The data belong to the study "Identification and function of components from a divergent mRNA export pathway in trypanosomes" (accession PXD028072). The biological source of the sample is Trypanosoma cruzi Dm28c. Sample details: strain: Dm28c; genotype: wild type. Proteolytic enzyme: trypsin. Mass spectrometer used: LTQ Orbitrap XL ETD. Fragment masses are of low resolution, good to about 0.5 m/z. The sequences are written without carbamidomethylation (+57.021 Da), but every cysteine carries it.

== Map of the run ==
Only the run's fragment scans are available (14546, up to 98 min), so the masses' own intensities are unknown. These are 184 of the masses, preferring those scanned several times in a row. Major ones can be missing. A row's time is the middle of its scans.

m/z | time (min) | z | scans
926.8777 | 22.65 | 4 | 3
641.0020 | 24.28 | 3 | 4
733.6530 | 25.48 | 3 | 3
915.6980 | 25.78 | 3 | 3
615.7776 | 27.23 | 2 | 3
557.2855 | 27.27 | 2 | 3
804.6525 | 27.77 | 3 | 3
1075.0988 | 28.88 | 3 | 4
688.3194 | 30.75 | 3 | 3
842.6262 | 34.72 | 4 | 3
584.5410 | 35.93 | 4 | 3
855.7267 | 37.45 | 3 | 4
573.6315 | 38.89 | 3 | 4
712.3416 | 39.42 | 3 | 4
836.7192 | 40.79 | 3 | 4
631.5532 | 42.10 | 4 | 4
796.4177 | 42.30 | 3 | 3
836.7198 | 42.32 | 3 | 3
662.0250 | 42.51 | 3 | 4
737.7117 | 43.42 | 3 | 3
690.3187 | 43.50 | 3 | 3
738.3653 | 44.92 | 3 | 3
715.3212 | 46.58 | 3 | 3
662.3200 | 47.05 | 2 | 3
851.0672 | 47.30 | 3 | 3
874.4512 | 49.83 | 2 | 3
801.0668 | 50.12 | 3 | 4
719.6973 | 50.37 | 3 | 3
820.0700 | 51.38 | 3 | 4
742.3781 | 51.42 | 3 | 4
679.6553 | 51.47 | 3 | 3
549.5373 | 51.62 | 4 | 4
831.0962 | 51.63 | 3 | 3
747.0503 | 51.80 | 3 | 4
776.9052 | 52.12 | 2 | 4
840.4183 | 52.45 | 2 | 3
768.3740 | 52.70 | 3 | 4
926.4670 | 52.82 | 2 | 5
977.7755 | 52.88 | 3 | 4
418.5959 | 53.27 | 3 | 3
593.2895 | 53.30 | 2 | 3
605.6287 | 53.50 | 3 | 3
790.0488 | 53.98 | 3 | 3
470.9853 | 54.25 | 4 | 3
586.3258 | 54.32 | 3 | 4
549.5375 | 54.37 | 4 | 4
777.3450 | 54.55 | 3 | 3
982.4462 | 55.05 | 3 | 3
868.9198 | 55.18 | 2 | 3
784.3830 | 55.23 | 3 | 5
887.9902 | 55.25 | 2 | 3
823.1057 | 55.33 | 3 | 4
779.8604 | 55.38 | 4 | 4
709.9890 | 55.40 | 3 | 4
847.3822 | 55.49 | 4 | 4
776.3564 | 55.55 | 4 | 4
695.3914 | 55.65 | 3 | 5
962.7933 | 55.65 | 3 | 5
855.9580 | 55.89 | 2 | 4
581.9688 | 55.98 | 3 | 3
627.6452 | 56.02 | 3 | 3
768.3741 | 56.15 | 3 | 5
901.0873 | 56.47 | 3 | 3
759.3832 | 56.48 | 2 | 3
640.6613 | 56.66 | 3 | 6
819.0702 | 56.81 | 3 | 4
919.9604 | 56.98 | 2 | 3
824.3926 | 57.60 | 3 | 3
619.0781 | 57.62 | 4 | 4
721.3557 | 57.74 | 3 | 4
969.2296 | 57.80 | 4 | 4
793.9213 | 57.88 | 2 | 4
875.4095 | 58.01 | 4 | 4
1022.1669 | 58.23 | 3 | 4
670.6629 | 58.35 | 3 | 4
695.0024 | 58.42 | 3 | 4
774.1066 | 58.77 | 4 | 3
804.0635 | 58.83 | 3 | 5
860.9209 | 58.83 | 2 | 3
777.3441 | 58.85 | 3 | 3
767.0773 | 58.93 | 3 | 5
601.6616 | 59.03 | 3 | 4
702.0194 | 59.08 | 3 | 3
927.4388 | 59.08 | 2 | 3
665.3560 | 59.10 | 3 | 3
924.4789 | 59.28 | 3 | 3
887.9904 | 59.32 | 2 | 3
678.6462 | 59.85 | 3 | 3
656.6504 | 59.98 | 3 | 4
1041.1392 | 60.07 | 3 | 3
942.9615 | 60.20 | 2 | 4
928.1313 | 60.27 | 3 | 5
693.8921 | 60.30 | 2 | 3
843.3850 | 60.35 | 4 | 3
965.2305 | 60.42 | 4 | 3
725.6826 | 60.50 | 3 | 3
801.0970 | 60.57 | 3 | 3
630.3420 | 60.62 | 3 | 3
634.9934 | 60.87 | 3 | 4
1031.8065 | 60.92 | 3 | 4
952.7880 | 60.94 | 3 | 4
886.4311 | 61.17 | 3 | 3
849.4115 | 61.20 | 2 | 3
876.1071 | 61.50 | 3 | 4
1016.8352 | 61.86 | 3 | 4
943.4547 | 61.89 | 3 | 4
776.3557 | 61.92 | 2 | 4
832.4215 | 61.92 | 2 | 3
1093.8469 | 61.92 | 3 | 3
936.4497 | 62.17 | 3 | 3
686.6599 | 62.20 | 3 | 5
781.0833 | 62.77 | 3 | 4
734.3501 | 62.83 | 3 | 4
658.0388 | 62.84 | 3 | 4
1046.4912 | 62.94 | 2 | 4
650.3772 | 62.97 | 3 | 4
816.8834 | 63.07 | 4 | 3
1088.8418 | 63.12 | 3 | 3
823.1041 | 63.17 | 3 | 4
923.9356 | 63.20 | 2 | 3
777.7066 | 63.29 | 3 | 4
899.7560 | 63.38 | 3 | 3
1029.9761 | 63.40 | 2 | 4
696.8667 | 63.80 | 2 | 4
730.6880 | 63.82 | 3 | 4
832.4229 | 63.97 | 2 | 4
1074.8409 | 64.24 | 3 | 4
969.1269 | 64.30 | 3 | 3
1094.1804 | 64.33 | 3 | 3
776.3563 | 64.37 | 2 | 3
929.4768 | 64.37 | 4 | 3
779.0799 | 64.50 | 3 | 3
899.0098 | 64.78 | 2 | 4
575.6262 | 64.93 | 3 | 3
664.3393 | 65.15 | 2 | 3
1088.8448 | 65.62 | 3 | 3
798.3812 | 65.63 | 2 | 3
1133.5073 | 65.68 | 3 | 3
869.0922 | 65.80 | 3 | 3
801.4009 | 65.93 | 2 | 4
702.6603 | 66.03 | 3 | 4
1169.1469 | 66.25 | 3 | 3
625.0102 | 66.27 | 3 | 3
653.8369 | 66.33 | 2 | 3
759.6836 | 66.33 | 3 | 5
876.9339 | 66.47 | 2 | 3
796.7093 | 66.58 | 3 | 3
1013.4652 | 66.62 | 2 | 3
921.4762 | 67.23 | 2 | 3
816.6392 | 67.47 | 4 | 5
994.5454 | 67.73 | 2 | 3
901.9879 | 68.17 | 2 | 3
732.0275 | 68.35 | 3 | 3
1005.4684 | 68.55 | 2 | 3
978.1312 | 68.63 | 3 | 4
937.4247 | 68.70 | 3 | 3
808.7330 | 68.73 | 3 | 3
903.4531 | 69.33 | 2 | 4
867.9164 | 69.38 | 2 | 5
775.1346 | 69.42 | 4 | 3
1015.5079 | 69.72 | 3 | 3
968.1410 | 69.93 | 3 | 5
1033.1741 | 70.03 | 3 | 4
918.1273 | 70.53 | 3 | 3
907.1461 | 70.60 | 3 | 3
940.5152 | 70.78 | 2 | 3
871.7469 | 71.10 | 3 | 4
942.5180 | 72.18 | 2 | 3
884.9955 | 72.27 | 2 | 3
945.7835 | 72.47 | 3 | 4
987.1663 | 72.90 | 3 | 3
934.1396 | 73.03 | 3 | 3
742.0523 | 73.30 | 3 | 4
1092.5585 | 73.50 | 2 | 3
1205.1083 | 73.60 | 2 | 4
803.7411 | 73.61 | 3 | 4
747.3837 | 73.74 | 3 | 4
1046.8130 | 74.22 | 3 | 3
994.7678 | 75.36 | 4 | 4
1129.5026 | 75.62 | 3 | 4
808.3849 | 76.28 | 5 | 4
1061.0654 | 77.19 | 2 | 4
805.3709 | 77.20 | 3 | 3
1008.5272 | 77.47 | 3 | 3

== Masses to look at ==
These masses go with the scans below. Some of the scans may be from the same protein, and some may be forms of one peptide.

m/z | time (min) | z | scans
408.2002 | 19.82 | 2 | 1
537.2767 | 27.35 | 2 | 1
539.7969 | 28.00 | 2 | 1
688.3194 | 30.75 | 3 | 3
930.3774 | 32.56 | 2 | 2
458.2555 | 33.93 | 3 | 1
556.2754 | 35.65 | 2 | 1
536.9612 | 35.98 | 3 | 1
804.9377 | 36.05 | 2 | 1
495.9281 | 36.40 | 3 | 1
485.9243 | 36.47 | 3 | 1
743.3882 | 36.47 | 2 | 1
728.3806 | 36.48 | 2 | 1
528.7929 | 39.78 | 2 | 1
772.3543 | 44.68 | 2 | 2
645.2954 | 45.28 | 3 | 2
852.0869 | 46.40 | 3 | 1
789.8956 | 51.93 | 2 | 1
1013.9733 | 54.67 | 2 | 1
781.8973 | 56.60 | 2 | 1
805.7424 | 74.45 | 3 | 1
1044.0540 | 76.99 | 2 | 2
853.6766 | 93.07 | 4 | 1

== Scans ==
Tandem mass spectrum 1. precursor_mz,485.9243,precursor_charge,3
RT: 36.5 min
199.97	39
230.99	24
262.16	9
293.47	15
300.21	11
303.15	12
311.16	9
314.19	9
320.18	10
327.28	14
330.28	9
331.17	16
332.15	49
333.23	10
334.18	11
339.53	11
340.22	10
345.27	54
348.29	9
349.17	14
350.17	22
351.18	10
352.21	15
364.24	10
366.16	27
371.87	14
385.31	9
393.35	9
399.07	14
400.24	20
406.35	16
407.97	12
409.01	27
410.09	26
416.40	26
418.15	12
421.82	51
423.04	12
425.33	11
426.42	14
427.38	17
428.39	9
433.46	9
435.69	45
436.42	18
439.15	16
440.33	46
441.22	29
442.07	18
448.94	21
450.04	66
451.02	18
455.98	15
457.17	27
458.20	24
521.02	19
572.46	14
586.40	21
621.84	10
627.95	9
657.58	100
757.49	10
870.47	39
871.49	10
Identified fragments:
345.27: y3 +PTK
416.40: y4 +A
586.40: y6 +VA
407.97: y8^2 +DL
621.84: y12^2
657.58: y13^2 +A
757.49: b8
870.47: b9 +L
435.69: b9^2
521.02: b11^2 +VA
327.28: y3-18
Best hit: AAASHFGDLVAAPTK
Match confidence: very high

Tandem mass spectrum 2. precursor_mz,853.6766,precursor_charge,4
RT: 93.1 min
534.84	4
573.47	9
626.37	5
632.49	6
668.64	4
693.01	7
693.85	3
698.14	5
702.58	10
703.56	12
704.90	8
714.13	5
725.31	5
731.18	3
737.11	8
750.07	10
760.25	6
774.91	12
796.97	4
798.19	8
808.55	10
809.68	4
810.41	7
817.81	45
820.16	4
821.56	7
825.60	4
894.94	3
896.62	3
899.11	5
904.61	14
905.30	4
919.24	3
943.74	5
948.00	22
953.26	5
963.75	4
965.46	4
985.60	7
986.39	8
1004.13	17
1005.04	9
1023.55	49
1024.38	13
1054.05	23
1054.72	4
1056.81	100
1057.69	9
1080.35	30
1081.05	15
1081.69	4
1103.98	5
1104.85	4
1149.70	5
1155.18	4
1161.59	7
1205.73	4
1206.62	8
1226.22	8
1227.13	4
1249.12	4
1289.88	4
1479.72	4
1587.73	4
Identified fragments: -
Best hit: unknown

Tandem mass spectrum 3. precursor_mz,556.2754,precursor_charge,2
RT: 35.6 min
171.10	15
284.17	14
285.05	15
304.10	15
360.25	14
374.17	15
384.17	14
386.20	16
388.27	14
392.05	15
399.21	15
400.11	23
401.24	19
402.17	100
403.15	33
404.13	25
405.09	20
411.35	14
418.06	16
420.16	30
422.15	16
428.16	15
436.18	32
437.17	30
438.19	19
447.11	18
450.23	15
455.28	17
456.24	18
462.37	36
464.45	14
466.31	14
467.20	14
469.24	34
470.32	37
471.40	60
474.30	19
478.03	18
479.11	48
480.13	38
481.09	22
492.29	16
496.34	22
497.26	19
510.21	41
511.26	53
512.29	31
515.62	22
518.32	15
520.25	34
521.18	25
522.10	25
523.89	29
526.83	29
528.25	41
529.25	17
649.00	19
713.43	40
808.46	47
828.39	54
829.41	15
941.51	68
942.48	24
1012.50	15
Identified fragments:
713.43: y6
828.39: y7 +D
941.51: y8 +L
471.40: y8^2
1012.50: y9 +A
171.10: b2 +VA
284.17: b3 +L
399.21: b4 +D
829.41: y7 M+1
942.48: y8 M+1
Best hit: VALDSNYAMK
Match confidence: very high

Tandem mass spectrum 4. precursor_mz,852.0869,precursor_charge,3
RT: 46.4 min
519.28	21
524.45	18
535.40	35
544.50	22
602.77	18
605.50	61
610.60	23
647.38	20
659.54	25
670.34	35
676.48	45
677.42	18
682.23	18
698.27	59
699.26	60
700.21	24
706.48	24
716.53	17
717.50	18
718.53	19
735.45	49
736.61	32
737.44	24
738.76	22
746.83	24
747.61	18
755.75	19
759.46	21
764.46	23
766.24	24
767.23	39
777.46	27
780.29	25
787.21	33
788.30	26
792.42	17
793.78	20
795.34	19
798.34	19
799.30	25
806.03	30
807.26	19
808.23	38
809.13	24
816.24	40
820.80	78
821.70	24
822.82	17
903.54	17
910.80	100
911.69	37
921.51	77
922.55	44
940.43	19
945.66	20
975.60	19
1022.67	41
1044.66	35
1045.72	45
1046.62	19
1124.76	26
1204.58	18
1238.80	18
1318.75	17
Identified fragments:
605.50: y5
676.48: y6 +A
777.46: y7 +T
921.51: y9 +SG
1022.67: y10 +T
910.80: y17^2
735.45: b6
945.66: b8 +PL
1044.66: b9 +V
1204.58: b10 +C
659.54: b11^2 +I
716.53: b12^2 +N
767.23: b13^2 +T
940.43: b17^2
975.60: b18^2 +A
759.46: y7-18
903.54: y9-18
717.50: b6-18
677.42: y6 M+1
922.55: y9 M+1
Best hit: AEKDQYPLVCINTTSGTASEITR
Match confidence: very high

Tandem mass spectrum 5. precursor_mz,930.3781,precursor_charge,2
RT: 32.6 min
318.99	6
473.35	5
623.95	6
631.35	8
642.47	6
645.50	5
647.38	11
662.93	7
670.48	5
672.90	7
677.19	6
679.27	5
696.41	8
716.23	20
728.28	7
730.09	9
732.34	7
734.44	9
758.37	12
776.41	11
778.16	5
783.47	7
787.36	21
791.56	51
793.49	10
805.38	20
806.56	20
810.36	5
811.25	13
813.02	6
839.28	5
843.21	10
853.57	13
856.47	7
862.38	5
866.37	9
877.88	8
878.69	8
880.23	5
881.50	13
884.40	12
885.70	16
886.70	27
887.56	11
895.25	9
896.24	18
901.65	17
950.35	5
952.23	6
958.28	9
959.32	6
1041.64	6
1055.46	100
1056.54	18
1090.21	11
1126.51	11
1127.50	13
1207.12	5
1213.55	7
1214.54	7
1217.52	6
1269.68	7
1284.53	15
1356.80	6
Identified fragments: -
Best hit: none found

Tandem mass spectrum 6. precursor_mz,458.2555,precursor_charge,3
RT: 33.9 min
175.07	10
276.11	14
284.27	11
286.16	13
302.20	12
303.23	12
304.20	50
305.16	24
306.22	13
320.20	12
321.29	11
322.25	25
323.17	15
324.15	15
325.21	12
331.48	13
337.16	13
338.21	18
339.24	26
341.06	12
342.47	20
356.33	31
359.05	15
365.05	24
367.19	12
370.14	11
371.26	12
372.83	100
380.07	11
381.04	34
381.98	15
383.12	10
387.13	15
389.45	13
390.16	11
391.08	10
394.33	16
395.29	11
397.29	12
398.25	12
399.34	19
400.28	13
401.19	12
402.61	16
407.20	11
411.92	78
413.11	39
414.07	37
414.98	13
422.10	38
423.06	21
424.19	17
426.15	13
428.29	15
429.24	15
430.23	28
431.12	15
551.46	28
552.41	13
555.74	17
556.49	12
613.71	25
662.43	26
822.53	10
Identified fragments:
389.45: y3 +IEK
662.43: y6 +DTG
822.53: y7 +C
411.92: y7^2
339.24: b3 +KPL
551.46: b5 +LV
356.33: b6^2 +C
552.41: b5 M+1
Best hit: KPLLVCDTGIEK
Match confidence: high

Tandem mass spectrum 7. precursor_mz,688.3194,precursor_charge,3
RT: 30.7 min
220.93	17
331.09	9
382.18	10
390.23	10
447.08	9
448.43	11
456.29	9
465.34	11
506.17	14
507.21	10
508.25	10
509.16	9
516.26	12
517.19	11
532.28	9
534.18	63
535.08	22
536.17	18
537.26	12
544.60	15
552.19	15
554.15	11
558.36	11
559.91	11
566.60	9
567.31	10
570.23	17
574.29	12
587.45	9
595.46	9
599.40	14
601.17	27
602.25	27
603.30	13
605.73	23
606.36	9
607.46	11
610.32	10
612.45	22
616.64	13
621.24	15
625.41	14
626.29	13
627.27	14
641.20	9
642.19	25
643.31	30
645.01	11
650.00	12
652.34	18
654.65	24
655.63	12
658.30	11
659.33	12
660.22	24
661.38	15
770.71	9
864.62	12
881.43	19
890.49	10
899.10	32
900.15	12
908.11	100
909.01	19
Identified fragments:
390.23: y3 +NEK
544.60: y9^2
864.62: y15^2
908.11: y16^2 +S
645.01: b12^2
899.10: y16-18^2
Best hit: TFSSLDHSTPTNTHFNEK
Match confidence: high

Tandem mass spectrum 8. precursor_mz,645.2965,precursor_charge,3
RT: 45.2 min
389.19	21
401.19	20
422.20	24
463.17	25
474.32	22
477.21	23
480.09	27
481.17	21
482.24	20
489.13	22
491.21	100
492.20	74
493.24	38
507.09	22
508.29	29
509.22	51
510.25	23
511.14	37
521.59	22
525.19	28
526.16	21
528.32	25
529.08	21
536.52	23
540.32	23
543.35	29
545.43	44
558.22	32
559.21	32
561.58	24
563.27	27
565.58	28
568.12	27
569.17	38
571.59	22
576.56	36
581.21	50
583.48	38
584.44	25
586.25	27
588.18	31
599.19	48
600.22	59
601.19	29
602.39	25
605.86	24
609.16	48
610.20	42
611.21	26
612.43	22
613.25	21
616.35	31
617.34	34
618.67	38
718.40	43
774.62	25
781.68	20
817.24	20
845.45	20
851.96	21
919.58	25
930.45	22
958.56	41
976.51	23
Identified fragments:
718.40: y6
919.58: y9 +GGS
976.51: y10 +G
545.43: y11^2 +I
581.21: y12^2 +A
845.45: b8
958.56: b9 +I
508.29: b10^2 +G
565.58: b12^2 +GG
609.16: b13^2 +S
Best hit: NACDSIIAIGGGSPQDCAK
Match confidence: high

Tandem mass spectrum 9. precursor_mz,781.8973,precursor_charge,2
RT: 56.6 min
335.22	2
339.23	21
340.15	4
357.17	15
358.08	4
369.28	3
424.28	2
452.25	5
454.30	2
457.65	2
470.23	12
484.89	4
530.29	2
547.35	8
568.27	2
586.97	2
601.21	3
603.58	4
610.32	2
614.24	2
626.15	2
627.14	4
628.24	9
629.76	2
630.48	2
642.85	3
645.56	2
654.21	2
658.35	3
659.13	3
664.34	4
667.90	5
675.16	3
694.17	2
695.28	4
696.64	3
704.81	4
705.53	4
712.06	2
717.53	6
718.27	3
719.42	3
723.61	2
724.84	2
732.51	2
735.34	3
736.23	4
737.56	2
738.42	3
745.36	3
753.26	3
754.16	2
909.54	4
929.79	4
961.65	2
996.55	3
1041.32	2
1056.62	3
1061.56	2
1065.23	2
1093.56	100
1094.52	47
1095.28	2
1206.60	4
Identified fragments:
335.22: y3 +GMK
909.54: y8
996.55: y9 +S
1093.56: y10 +P
547.35: y10^2
1206.60: y11 +I
357.17: b3 +EVQ
470.23: b4 +I
339.23: b3-18
452.25: b4-18
358.08: b3 M+1
1094.52: y10 M+1
Best hit: EVQIPSGFEQLGMK
Match confidence: very high

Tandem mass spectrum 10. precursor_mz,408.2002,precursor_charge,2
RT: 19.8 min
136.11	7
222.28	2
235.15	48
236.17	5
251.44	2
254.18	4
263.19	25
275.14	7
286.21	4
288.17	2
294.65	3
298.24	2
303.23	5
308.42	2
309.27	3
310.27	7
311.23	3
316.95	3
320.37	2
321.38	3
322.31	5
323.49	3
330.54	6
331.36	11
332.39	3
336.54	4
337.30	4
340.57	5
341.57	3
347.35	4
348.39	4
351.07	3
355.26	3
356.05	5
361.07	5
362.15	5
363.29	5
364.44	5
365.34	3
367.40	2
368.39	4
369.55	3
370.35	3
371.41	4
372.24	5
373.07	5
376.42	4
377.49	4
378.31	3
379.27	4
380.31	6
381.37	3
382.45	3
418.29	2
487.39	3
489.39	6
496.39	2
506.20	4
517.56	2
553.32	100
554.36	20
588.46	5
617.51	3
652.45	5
Identified fragments:
310.27: y2 +YK
496.39: y4 +GE
553.32: y5 +G
263.19: b2 +YV
320.37: b3 +G
506.20: b5 +GE
235.15: a2
554.36: y5 M+1
Best hit: YVGGEYK
Match confidence: high

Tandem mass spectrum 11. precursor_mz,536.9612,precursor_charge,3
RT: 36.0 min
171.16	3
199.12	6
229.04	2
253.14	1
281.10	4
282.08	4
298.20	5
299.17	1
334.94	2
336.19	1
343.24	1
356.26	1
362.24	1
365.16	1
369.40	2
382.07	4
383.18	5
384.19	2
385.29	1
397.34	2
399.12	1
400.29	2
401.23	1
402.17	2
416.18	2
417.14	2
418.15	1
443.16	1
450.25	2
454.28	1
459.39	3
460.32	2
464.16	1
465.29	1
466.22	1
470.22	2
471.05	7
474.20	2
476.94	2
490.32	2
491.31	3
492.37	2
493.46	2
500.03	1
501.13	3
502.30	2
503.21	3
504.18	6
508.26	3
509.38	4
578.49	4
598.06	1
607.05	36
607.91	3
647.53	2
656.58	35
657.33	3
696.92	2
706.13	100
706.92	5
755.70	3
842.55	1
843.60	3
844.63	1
Identified fragments:
417.14: y3 +LER
578.49: y11^2
607.05: y12^2 +G
656.58: y13^2 +V
706.13: y14^2 +V
199.12: b2 +VV
298.20: b3 +V
397.34: b4 +V
171.16: a2
Best hit: VVVVGSGAVDHTALER
Match confidence: very high

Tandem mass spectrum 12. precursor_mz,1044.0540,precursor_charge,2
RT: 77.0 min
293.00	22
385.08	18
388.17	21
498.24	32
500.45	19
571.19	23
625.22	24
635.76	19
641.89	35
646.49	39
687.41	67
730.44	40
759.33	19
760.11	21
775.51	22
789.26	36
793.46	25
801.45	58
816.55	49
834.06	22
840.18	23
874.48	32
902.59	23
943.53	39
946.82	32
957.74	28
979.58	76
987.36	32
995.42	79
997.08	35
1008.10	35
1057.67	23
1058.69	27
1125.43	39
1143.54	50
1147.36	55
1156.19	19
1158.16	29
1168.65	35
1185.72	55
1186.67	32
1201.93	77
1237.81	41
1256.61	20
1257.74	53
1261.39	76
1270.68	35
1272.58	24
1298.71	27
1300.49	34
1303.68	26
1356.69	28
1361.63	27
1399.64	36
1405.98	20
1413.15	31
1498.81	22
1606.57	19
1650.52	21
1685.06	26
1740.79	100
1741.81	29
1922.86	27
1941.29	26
Identified fragments:
687.41: y6
816.55: y7 +E
1057.67: y9 +LQ
1185.72: y10 +Q
1298.71: y11 +I
759.33: y13^2 +AF
1685.06: y15 +PA
500.45: b5
571.19: b6 +A
789.26: b8 +AF
902.59: b9 +I
1143.54: b11 +QL
1740.79: b16
1498.81: y13-18
834.06: y15-18^2
385.08: b4-18
625.22: b7-17
1922.86: b18-18
1186.67: y10 M+1
1741.81: b16 M+1
Best hit: [+42.0106]-TSGDPAAFIQLQEQIVTVK
Match confidence: very high

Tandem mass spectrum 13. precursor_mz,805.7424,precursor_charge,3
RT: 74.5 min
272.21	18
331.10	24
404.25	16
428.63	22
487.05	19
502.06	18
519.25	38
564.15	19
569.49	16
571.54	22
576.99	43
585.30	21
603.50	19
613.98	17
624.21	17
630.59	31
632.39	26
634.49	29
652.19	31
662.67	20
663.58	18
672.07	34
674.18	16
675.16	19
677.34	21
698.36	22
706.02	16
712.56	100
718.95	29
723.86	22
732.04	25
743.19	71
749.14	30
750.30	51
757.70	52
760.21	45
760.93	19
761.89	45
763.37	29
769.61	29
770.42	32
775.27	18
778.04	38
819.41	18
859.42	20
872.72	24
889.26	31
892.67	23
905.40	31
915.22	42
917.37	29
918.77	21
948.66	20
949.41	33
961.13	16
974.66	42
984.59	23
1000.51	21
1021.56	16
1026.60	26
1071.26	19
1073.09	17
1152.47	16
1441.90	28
Identified fragments:
404.25: y4
519.25: y5 +D
632.39: y6 +L
917.37: y8 +VW
974.66: y9 +G
331.10: b3 +VAC
984.59: b9
672.07: b13^2
1441.90: b14 +V
750.30: b15^2 +G
892.67: b17^2 +VW
949.41: b18^2 +L
576.99: b11-18^2
712.56: b14-18^2
Best hit: VACEENPLASVATVGVWLDAGTR
Match confidence: high

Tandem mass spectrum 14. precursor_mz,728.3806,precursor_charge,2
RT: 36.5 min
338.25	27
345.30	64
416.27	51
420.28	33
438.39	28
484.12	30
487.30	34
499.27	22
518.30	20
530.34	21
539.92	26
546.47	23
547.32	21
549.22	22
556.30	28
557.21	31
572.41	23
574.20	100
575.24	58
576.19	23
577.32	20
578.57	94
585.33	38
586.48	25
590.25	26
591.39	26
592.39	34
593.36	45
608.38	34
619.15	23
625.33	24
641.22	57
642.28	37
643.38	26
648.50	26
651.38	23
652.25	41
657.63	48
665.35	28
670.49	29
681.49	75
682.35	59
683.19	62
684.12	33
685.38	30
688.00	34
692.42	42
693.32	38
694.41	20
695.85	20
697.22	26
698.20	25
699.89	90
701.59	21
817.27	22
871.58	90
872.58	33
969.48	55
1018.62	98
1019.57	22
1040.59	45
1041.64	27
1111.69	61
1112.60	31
Same neutral mass as scan 1, at another charge and at about the same time. Recurring here: that scan's y3, y4 and y13^2.
Identified fragments:
345.30: y3 +PTK
416.27: y4 +A
487.30: y5 +A
871.58: y9
1018.62: y10 +F
578.57: y11^2 +H
657.63: y13^2 +AS
438.39: b5
585.33: b6 +F
969.48: b10
1040.59: b11 +A
1111.69: b12 +A
556.30: b12^2
420.28: b5-18
872.58: y9 M+1
1019.57: y10 M+1
1041.64: b11 M+1
1112.60: b12 M+1
Best hit: AAASHFGDLVAAPTK
Match confidence: very high

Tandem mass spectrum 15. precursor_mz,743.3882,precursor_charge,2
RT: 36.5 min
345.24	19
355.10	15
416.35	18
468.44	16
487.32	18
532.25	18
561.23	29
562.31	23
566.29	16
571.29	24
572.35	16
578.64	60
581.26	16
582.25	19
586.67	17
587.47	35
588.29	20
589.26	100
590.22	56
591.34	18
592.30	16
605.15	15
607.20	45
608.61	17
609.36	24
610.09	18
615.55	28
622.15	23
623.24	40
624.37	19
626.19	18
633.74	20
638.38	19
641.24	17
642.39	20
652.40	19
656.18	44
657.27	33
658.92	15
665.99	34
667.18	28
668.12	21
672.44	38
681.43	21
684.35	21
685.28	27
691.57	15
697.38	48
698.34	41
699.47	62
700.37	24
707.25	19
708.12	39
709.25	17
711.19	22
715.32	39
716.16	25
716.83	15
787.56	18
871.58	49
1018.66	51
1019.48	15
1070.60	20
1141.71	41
Identified fragments:
345.24: y3 +PTK
416.35: y4 +A
487.32: y5 +A
699.47: y7 +LV
871.58: y9 +GD
1018.66: y10 +F
578.64: y11^2 +H
622.15: y12^2 +S
708.12: y14^2 +AT
468.44: b5
672.44: b7 +FG
787.56: b8 +D
1070.60: b11 +LVA
1141.71: b12 +A
700.37: y7 M+1
1019.48: y10 M+1
Best hit: AATSHFGDLVAAPTK
Match confidence: very high

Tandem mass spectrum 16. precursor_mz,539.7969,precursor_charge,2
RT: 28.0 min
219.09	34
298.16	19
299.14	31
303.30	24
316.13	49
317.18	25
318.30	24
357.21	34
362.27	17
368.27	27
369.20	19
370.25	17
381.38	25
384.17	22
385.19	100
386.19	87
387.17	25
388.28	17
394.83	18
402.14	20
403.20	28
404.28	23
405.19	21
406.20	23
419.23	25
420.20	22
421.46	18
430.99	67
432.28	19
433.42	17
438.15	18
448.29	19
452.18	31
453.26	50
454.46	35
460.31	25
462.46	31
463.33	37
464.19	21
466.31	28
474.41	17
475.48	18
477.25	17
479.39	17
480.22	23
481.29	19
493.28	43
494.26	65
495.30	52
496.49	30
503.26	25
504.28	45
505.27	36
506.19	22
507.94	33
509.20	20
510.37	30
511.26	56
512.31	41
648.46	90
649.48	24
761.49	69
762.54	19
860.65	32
Identified fragments:
303.30: y2 +KR
432.28: y3 +E
648.46: y5 +TD
761.49: y6 +I
381.38: y6^2
860.65: y7 +V
430.99: y7^2
466.31: y8^2 +A
219.09: b2 +FA
649.48: y5 M+1
762.54: y6 M+1
Best hit: FAVITDEKR
Match confidence: high

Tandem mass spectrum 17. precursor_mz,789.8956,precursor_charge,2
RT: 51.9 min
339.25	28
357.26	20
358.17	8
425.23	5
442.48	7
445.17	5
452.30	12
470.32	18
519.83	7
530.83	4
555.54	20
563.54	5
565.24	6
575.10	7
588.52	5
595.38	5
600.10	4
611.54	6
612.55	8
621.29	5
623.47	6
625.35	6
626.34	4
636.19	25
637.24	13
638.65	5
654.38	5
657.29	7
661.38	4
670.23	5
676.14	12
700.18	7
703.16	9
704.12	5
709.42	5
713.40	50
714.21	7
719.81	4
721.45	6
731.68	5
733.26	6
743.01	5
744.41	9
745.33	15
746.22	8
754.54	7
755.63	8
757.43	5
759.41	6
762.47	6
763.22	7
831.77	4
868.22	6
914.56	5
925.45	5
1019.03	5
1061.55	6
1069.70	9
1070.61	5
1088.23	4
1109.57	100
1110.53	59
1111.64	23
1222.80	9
Compared with scan 9, the neutral mass is about 16.00 Da heavier. Shared peaks include scan 9's b3 and b4. Moved by the same mass, divided by the ion's charge: scan 9's y8 to 925.45, y10 to 1109.57, y10^2 to 555.54, y11 to 1222.80.
Identified fragments:
721.45: y6
925.45: y8 +GF
1109.57: y10 +PS
555.54: y10^2
1222.80: y11 +I
676.14: y12^2 +Q
357.26: b3 +EVQ
470.32: b4 +I
654.38: b6 +PS
339.25: b3-18
452.30: b4-18
1110.53: y10 M+1
Best hit: EVQIPSGFEQLGM[+15.9949]K
Match confidence: high

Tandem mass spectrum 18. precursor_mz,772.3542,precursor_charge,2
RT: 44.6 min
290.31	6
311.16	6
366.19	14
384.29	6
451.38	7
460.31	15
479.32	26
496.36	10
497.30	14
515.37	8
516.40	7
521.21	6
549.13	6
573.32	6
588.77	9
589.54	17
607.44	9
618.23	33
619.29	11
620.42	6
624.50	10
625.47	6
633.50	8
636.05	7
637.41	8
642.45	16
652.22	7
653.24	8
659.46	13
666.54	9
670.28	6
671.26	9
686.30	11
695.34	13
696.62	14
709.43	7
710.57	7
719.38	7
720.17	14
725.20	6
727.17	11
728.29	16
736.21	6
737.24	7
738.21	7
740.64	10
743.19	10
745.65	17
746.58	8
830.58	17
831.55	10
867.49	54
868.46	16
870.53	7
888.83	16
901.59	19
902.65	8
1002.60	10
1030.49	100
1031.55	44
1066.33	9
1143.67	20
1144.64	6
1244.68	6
Identified fragments:
290.31: y2 +DR
460.31: y4 +GL
867.49: y7 +DYE
1030.49: y8 +Y
1143.67: y9 +I
1244.68: y10 +T
384.29: b5-17
496.36: b6-18
497.30: b6-17
659.46: b7-18
868.46: y7 M+1
1031.55: y8 M+1
1144.64: y9 M+1
Best hit: ANGGTIYDYEGLDR
Match confidence: very high

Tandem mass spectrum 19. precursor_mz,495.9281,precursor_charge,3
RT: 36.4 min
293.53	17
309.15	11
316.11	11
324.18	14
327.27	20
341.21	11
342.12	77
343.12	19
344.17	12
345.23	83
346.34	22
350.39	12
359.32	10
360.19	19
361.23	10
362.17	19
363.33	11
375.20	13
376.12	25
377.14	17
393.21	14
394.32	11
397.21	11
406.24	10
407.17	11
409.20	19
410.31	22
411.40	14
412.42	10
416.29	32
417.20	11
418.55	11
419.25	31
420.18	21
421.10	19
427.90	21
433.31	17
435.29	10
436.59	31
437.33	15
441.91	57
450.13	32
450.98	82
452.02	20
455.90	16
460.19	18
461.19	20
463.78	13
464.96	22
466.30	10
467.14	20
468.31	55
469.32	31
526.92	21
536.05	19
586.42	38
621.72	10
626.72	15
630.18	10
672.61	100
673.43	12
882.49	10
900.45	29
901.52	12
The same neutral mass as scan 15, at another charge and at about the same time. Shared peaks include scan 15's b5, y3 and y4.
Identified fragments:
345.23: y3 +PTK
416.29: y4 +A
586.42: y6 +VA
350.39: y7^2 +L
436.59: y9^2 +GD
672.61: y13^2
468.31: b5
900.45: b9
450.98: b9^2
536.05: b11^2 +VA
327.27: y3-18
882.49: b9-18
441.91: b9-18^2
417.20: y4 M+1
901.52: b9 M+1
Best hit: AATSHFGDLVAAPTK
Match confidence: very high

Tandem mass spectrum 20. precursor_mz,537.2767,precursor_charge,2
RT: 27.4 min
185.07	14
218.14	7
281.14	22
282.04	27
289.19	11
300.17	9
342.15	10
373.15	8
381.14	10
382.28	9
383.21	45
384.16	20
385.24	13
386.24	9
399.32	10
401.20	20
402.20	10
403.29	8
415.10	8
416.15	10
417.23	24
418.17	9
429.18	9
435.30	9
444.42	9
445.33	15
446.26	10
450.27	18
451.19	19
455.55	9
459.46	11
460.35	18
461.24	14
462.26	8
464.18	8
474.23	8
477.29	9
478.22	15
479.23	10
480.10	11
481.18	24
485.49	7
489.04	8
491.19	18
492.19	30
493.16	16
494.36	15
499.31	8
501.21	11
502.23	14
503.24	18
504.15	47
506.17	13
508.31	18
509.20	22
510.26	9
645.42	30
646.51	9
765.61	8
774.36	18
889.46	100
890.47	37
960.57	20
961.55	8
Identified fragments:
218.14: y2 +AK
289.19: y3 +A
417.23: y4 +Q
645.42: y6 +DI
774.36: y7 +E
889.46: y8 +D
445.33: y8^2
960.57: y9 +A
185.07: b2 +LA
300.17: b3 +D
429.18: b4 +E
401.20: a4
418.17: y4 M+1
646.51: y6 M+1
890.47: y8 M+1
961.55: y9 M+1
Best hit: LADEDIQAAK
Match confidence: very high

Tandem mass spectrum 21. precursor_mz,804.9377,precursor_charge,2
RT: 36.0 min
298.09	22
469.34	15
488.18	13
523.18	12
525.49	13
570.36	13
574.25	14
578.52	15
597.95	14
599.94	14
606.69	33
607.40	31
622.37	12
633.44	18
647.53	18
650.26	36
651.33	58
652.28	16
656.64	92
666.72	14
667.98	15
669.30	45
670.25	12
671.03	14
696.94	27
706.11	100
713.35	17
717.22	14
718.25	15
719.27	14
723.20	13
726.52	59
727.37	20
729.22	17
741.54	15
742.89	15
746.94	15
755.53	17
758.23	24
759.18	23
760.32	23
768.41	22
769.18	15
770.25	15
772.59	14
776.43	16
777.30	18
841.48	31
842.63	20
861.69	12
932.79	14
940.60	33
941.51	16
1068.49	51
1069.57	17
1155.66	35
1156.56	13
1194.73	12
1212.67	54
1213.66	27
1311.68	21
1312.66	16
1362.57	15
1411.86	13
Same neutral mass as scan 11, at another charge and at about the same time. Recurring here: that scan's b3, y11^2, y12^2, y13^2 and y14^2.
Identified fragments:
488.18: y4
726.52: y6 +HT
841.48: y7 +D
940.60: y8 +V
1068.49: y10 +GA
1155.66: y11 +S
578.52: y11^2
1212.67: y12 +G
606.69: y12^2
1311.68: y13 +V
656.64: y13^2
706.11: y14^2 +V
755.53: y15^2 +V
298.09: b3 +VVV
669.30: b8
768.41: b9 +V
651.33: b8-18
570.36: a7
652.28: b8-18 M+1
670.25: b8 M+1
727.37: y6 M+1
842.63: y7 M+1
941.51: y8 M+1
1069.57: y10 M+1
1156.56: y11 M+1
1213.66: y12 M+1
1312.66: y13 M+1
Best hit: VVVVGSGAVDHTALER
Match confidence: very high

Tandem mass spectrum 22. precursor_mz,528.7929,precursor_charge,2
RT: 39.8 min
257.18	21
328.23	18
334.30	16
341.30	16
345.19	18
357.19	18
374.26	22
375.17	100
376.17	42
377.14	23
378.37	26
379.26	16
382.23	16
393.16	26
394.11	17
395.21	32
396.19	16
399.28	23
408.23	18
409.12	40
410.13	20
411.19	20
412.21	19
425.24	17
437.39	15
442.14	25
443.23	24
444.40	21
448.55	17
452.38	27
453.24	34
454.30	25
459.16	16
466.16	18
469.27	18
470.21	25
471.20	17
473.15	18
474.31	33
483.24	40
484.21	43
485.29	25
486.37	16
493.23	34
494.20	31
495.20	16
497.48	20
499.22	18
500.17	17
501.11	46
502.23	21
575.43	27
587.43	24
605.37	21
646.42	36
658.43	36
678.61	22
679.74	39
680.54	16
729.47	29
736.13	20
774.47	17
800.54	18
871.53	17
Identified fragments:
474.31: y4
587.43: y5 +I
658.43: y6 +A
729.47: y7 +A
800.54: y8 +A
871.53: y9 +A
257.18: b3 +NAA
328.23: b4 +A
399.28: b5 +A
470.21: b6 +A
341.30: y3-18
382.23: b5-17
453.24: b6-17
Best hit: NAAAAAIDAIR
Match confidence: very high

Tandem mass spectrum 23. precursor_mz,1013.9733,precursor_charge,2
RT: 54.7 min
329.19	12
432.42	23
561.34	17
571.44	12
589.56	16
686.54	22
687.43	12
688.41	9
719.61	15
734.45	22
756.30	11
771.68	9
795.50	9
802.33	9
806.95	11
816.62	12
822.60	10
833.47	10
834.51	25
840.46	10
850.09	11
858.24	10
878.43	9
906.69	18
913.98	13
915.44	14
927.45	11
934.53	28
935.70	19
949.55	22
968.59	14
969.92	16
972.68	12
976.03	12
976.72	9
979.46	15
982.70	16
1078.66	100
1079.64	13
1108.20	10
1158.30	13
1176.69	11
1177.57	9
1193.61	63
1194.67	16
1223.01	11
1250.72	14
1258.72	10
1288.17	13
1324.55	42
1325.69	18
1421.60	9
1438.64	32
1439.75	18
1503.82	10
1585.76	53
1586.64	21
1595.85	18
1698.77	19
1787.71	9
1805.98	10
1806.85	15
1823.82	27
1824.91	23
Identified fragments:
432.42: y4
561.34: y5 +E
833.47: y8 +NSA
934.53: y9 +T
1078.66: y11 +GS
1193.61: y12 +D
1324.55: y13 +M
1438.64: y14 +N
1585.76: y15 +F
1698.77: y16 +L
850.09: y16^2
906.69: y17^2 +L
329.19: b3 +SQL
589.56: b5 +LF
834.51: b7 +NM
949.55: b8 +D
1595.85: b15
1823.82: b17 +DI
571.44: b5-18
686.54: b6-17
1806.85: b17-17
687.43: b6-17 M+1
935.70: y9 M+1
1079.64: y11 M+1
1325.69: y13 M+1
1439.75: y14 M+1
1586.64: y15 M+1
1824.91: b17 M+1
Best hit: SQLLFNMDGSTNSAEDIGK
Match confidence: very high

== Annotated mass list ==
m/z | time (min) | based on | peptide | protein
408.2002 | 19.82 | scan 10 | YVGGEYK | Putative mitochondrial processing peptidase, beta subunit (A0A2V2W2S1)
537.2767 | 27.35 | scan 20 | LADEDIQAAK | Putative mitochondrial processing peptidase, beta subunit (A0A2V2W2S1)
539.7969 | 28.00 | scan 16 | FAVITDEKR | Alcohol dehydrogenase 4 (V5BRQ8)
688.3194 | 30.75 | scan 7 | TFSSLDHSTPTNTHFNEK | Putative mitochondrial processing peptidase, beta subunit (A0A2V2W2S1)
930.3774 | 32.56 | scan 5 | no label | -
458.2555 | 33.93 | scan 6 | KPLLVCDTGIEK | Alcohol dehydrogenase 4 (V5BRQ8)
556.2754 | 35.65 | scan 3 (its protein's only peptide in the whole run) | VALDSNYAMK | Aminopeptidase (V5BS99) (rests on one peptide)
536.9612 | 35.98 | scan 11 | VVVVGSGAVDHTALER | Putative mitochondrial processing peptidase, beta subunit (A0A2V2W2S1)
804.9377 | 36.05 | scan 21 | VVVVGSGAVDHTALER | Putative mitochondrial processing peptidase, beta subunit (A0A2V2W2S1)
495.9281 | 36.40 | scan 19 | AATSHFGDLVAAPTK | Putative mitochondrial processing peptidase, beta subunit (A0A2V2W2S1)
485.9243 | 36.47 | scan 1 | AAASHFGDLVAAPTK | a variant or close relative of Putative mitochondrial processing peptidase, beta subunit (A0A2V2W2S1)
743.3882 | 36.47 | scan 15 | AATSHFGDLVAAPTK | Putative mitochondrial processing peptidase, beta subunit (A0A2V2W2S1)
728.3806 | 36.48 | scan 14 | AAASHFGDLVAAPTK | a variant or close relative of Putative mitochondrial processing peptidase, beta subunit (A0A2V2W2S1)
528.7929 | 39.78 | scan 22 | NAAAAAIDAIR | Alcohol dehydrogenase 4 (V5BRQ8)
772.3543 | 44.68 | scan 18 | ANGGTIYDYEGLDR | Alcohol dehydrogenase 4 (V5BRQ8)
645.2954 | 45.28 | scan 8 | NACDSIIAIGGGSPQDCAK | Alcohol dehydrogenase 4 (V5BRQ8)
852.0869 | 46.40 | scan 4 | AEKDQYPLVCINTTSGTASEITR | Alcohol dehydrogenase 4 (V5BRQ8)
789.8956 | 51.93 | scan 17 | EVQIPSGFEQLGM[+15.9949]K | Alcohol dehydrogenase 4 (V5BRQ8)
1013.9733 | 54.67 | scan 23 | SQLLFNMDGSTNSAEDIGK | Putative mitochondrial processing peptidase, beta subunit (A0A2V2W2S1)
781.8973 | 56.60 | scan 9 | EVQIPSGFEQLGMK | Alcohol dehydrogenase 4 (V5BRQ8)
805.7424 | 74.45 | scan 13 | VACEENPLASVATVGVWLDAGTR | Putative mitochondrial processing peptidase, beta subunit (A0A2V2W2S1)
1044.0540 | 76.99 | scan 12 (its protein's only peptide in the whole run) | [+42.0106]-TSGDPAAFIQLQEQIVTVK | Asparagine synthetase a (V5BZ97) (rests on one peptide)
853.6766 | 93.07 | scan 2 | no label | -

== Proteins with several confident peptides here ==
- Scans 1, 7, 10, 11, 13, 14, 15, 19, 20, 21 and 23: 8 peptides of Putative mitochondrial processing peptidase, beta subunit (C4B63_3g1101, A0A2V2W2S1) or of its close relatives.
- Scans 4, 6, 8, 9, 16, 17, 18 and 22: 7 peptides of Alcohol dehydrogenase 4 (TCDM_02375, V5BRQ8). These scans cover residues 41-52, 96-114, 121-166, 327-337 and 342-355 of its 392 residues.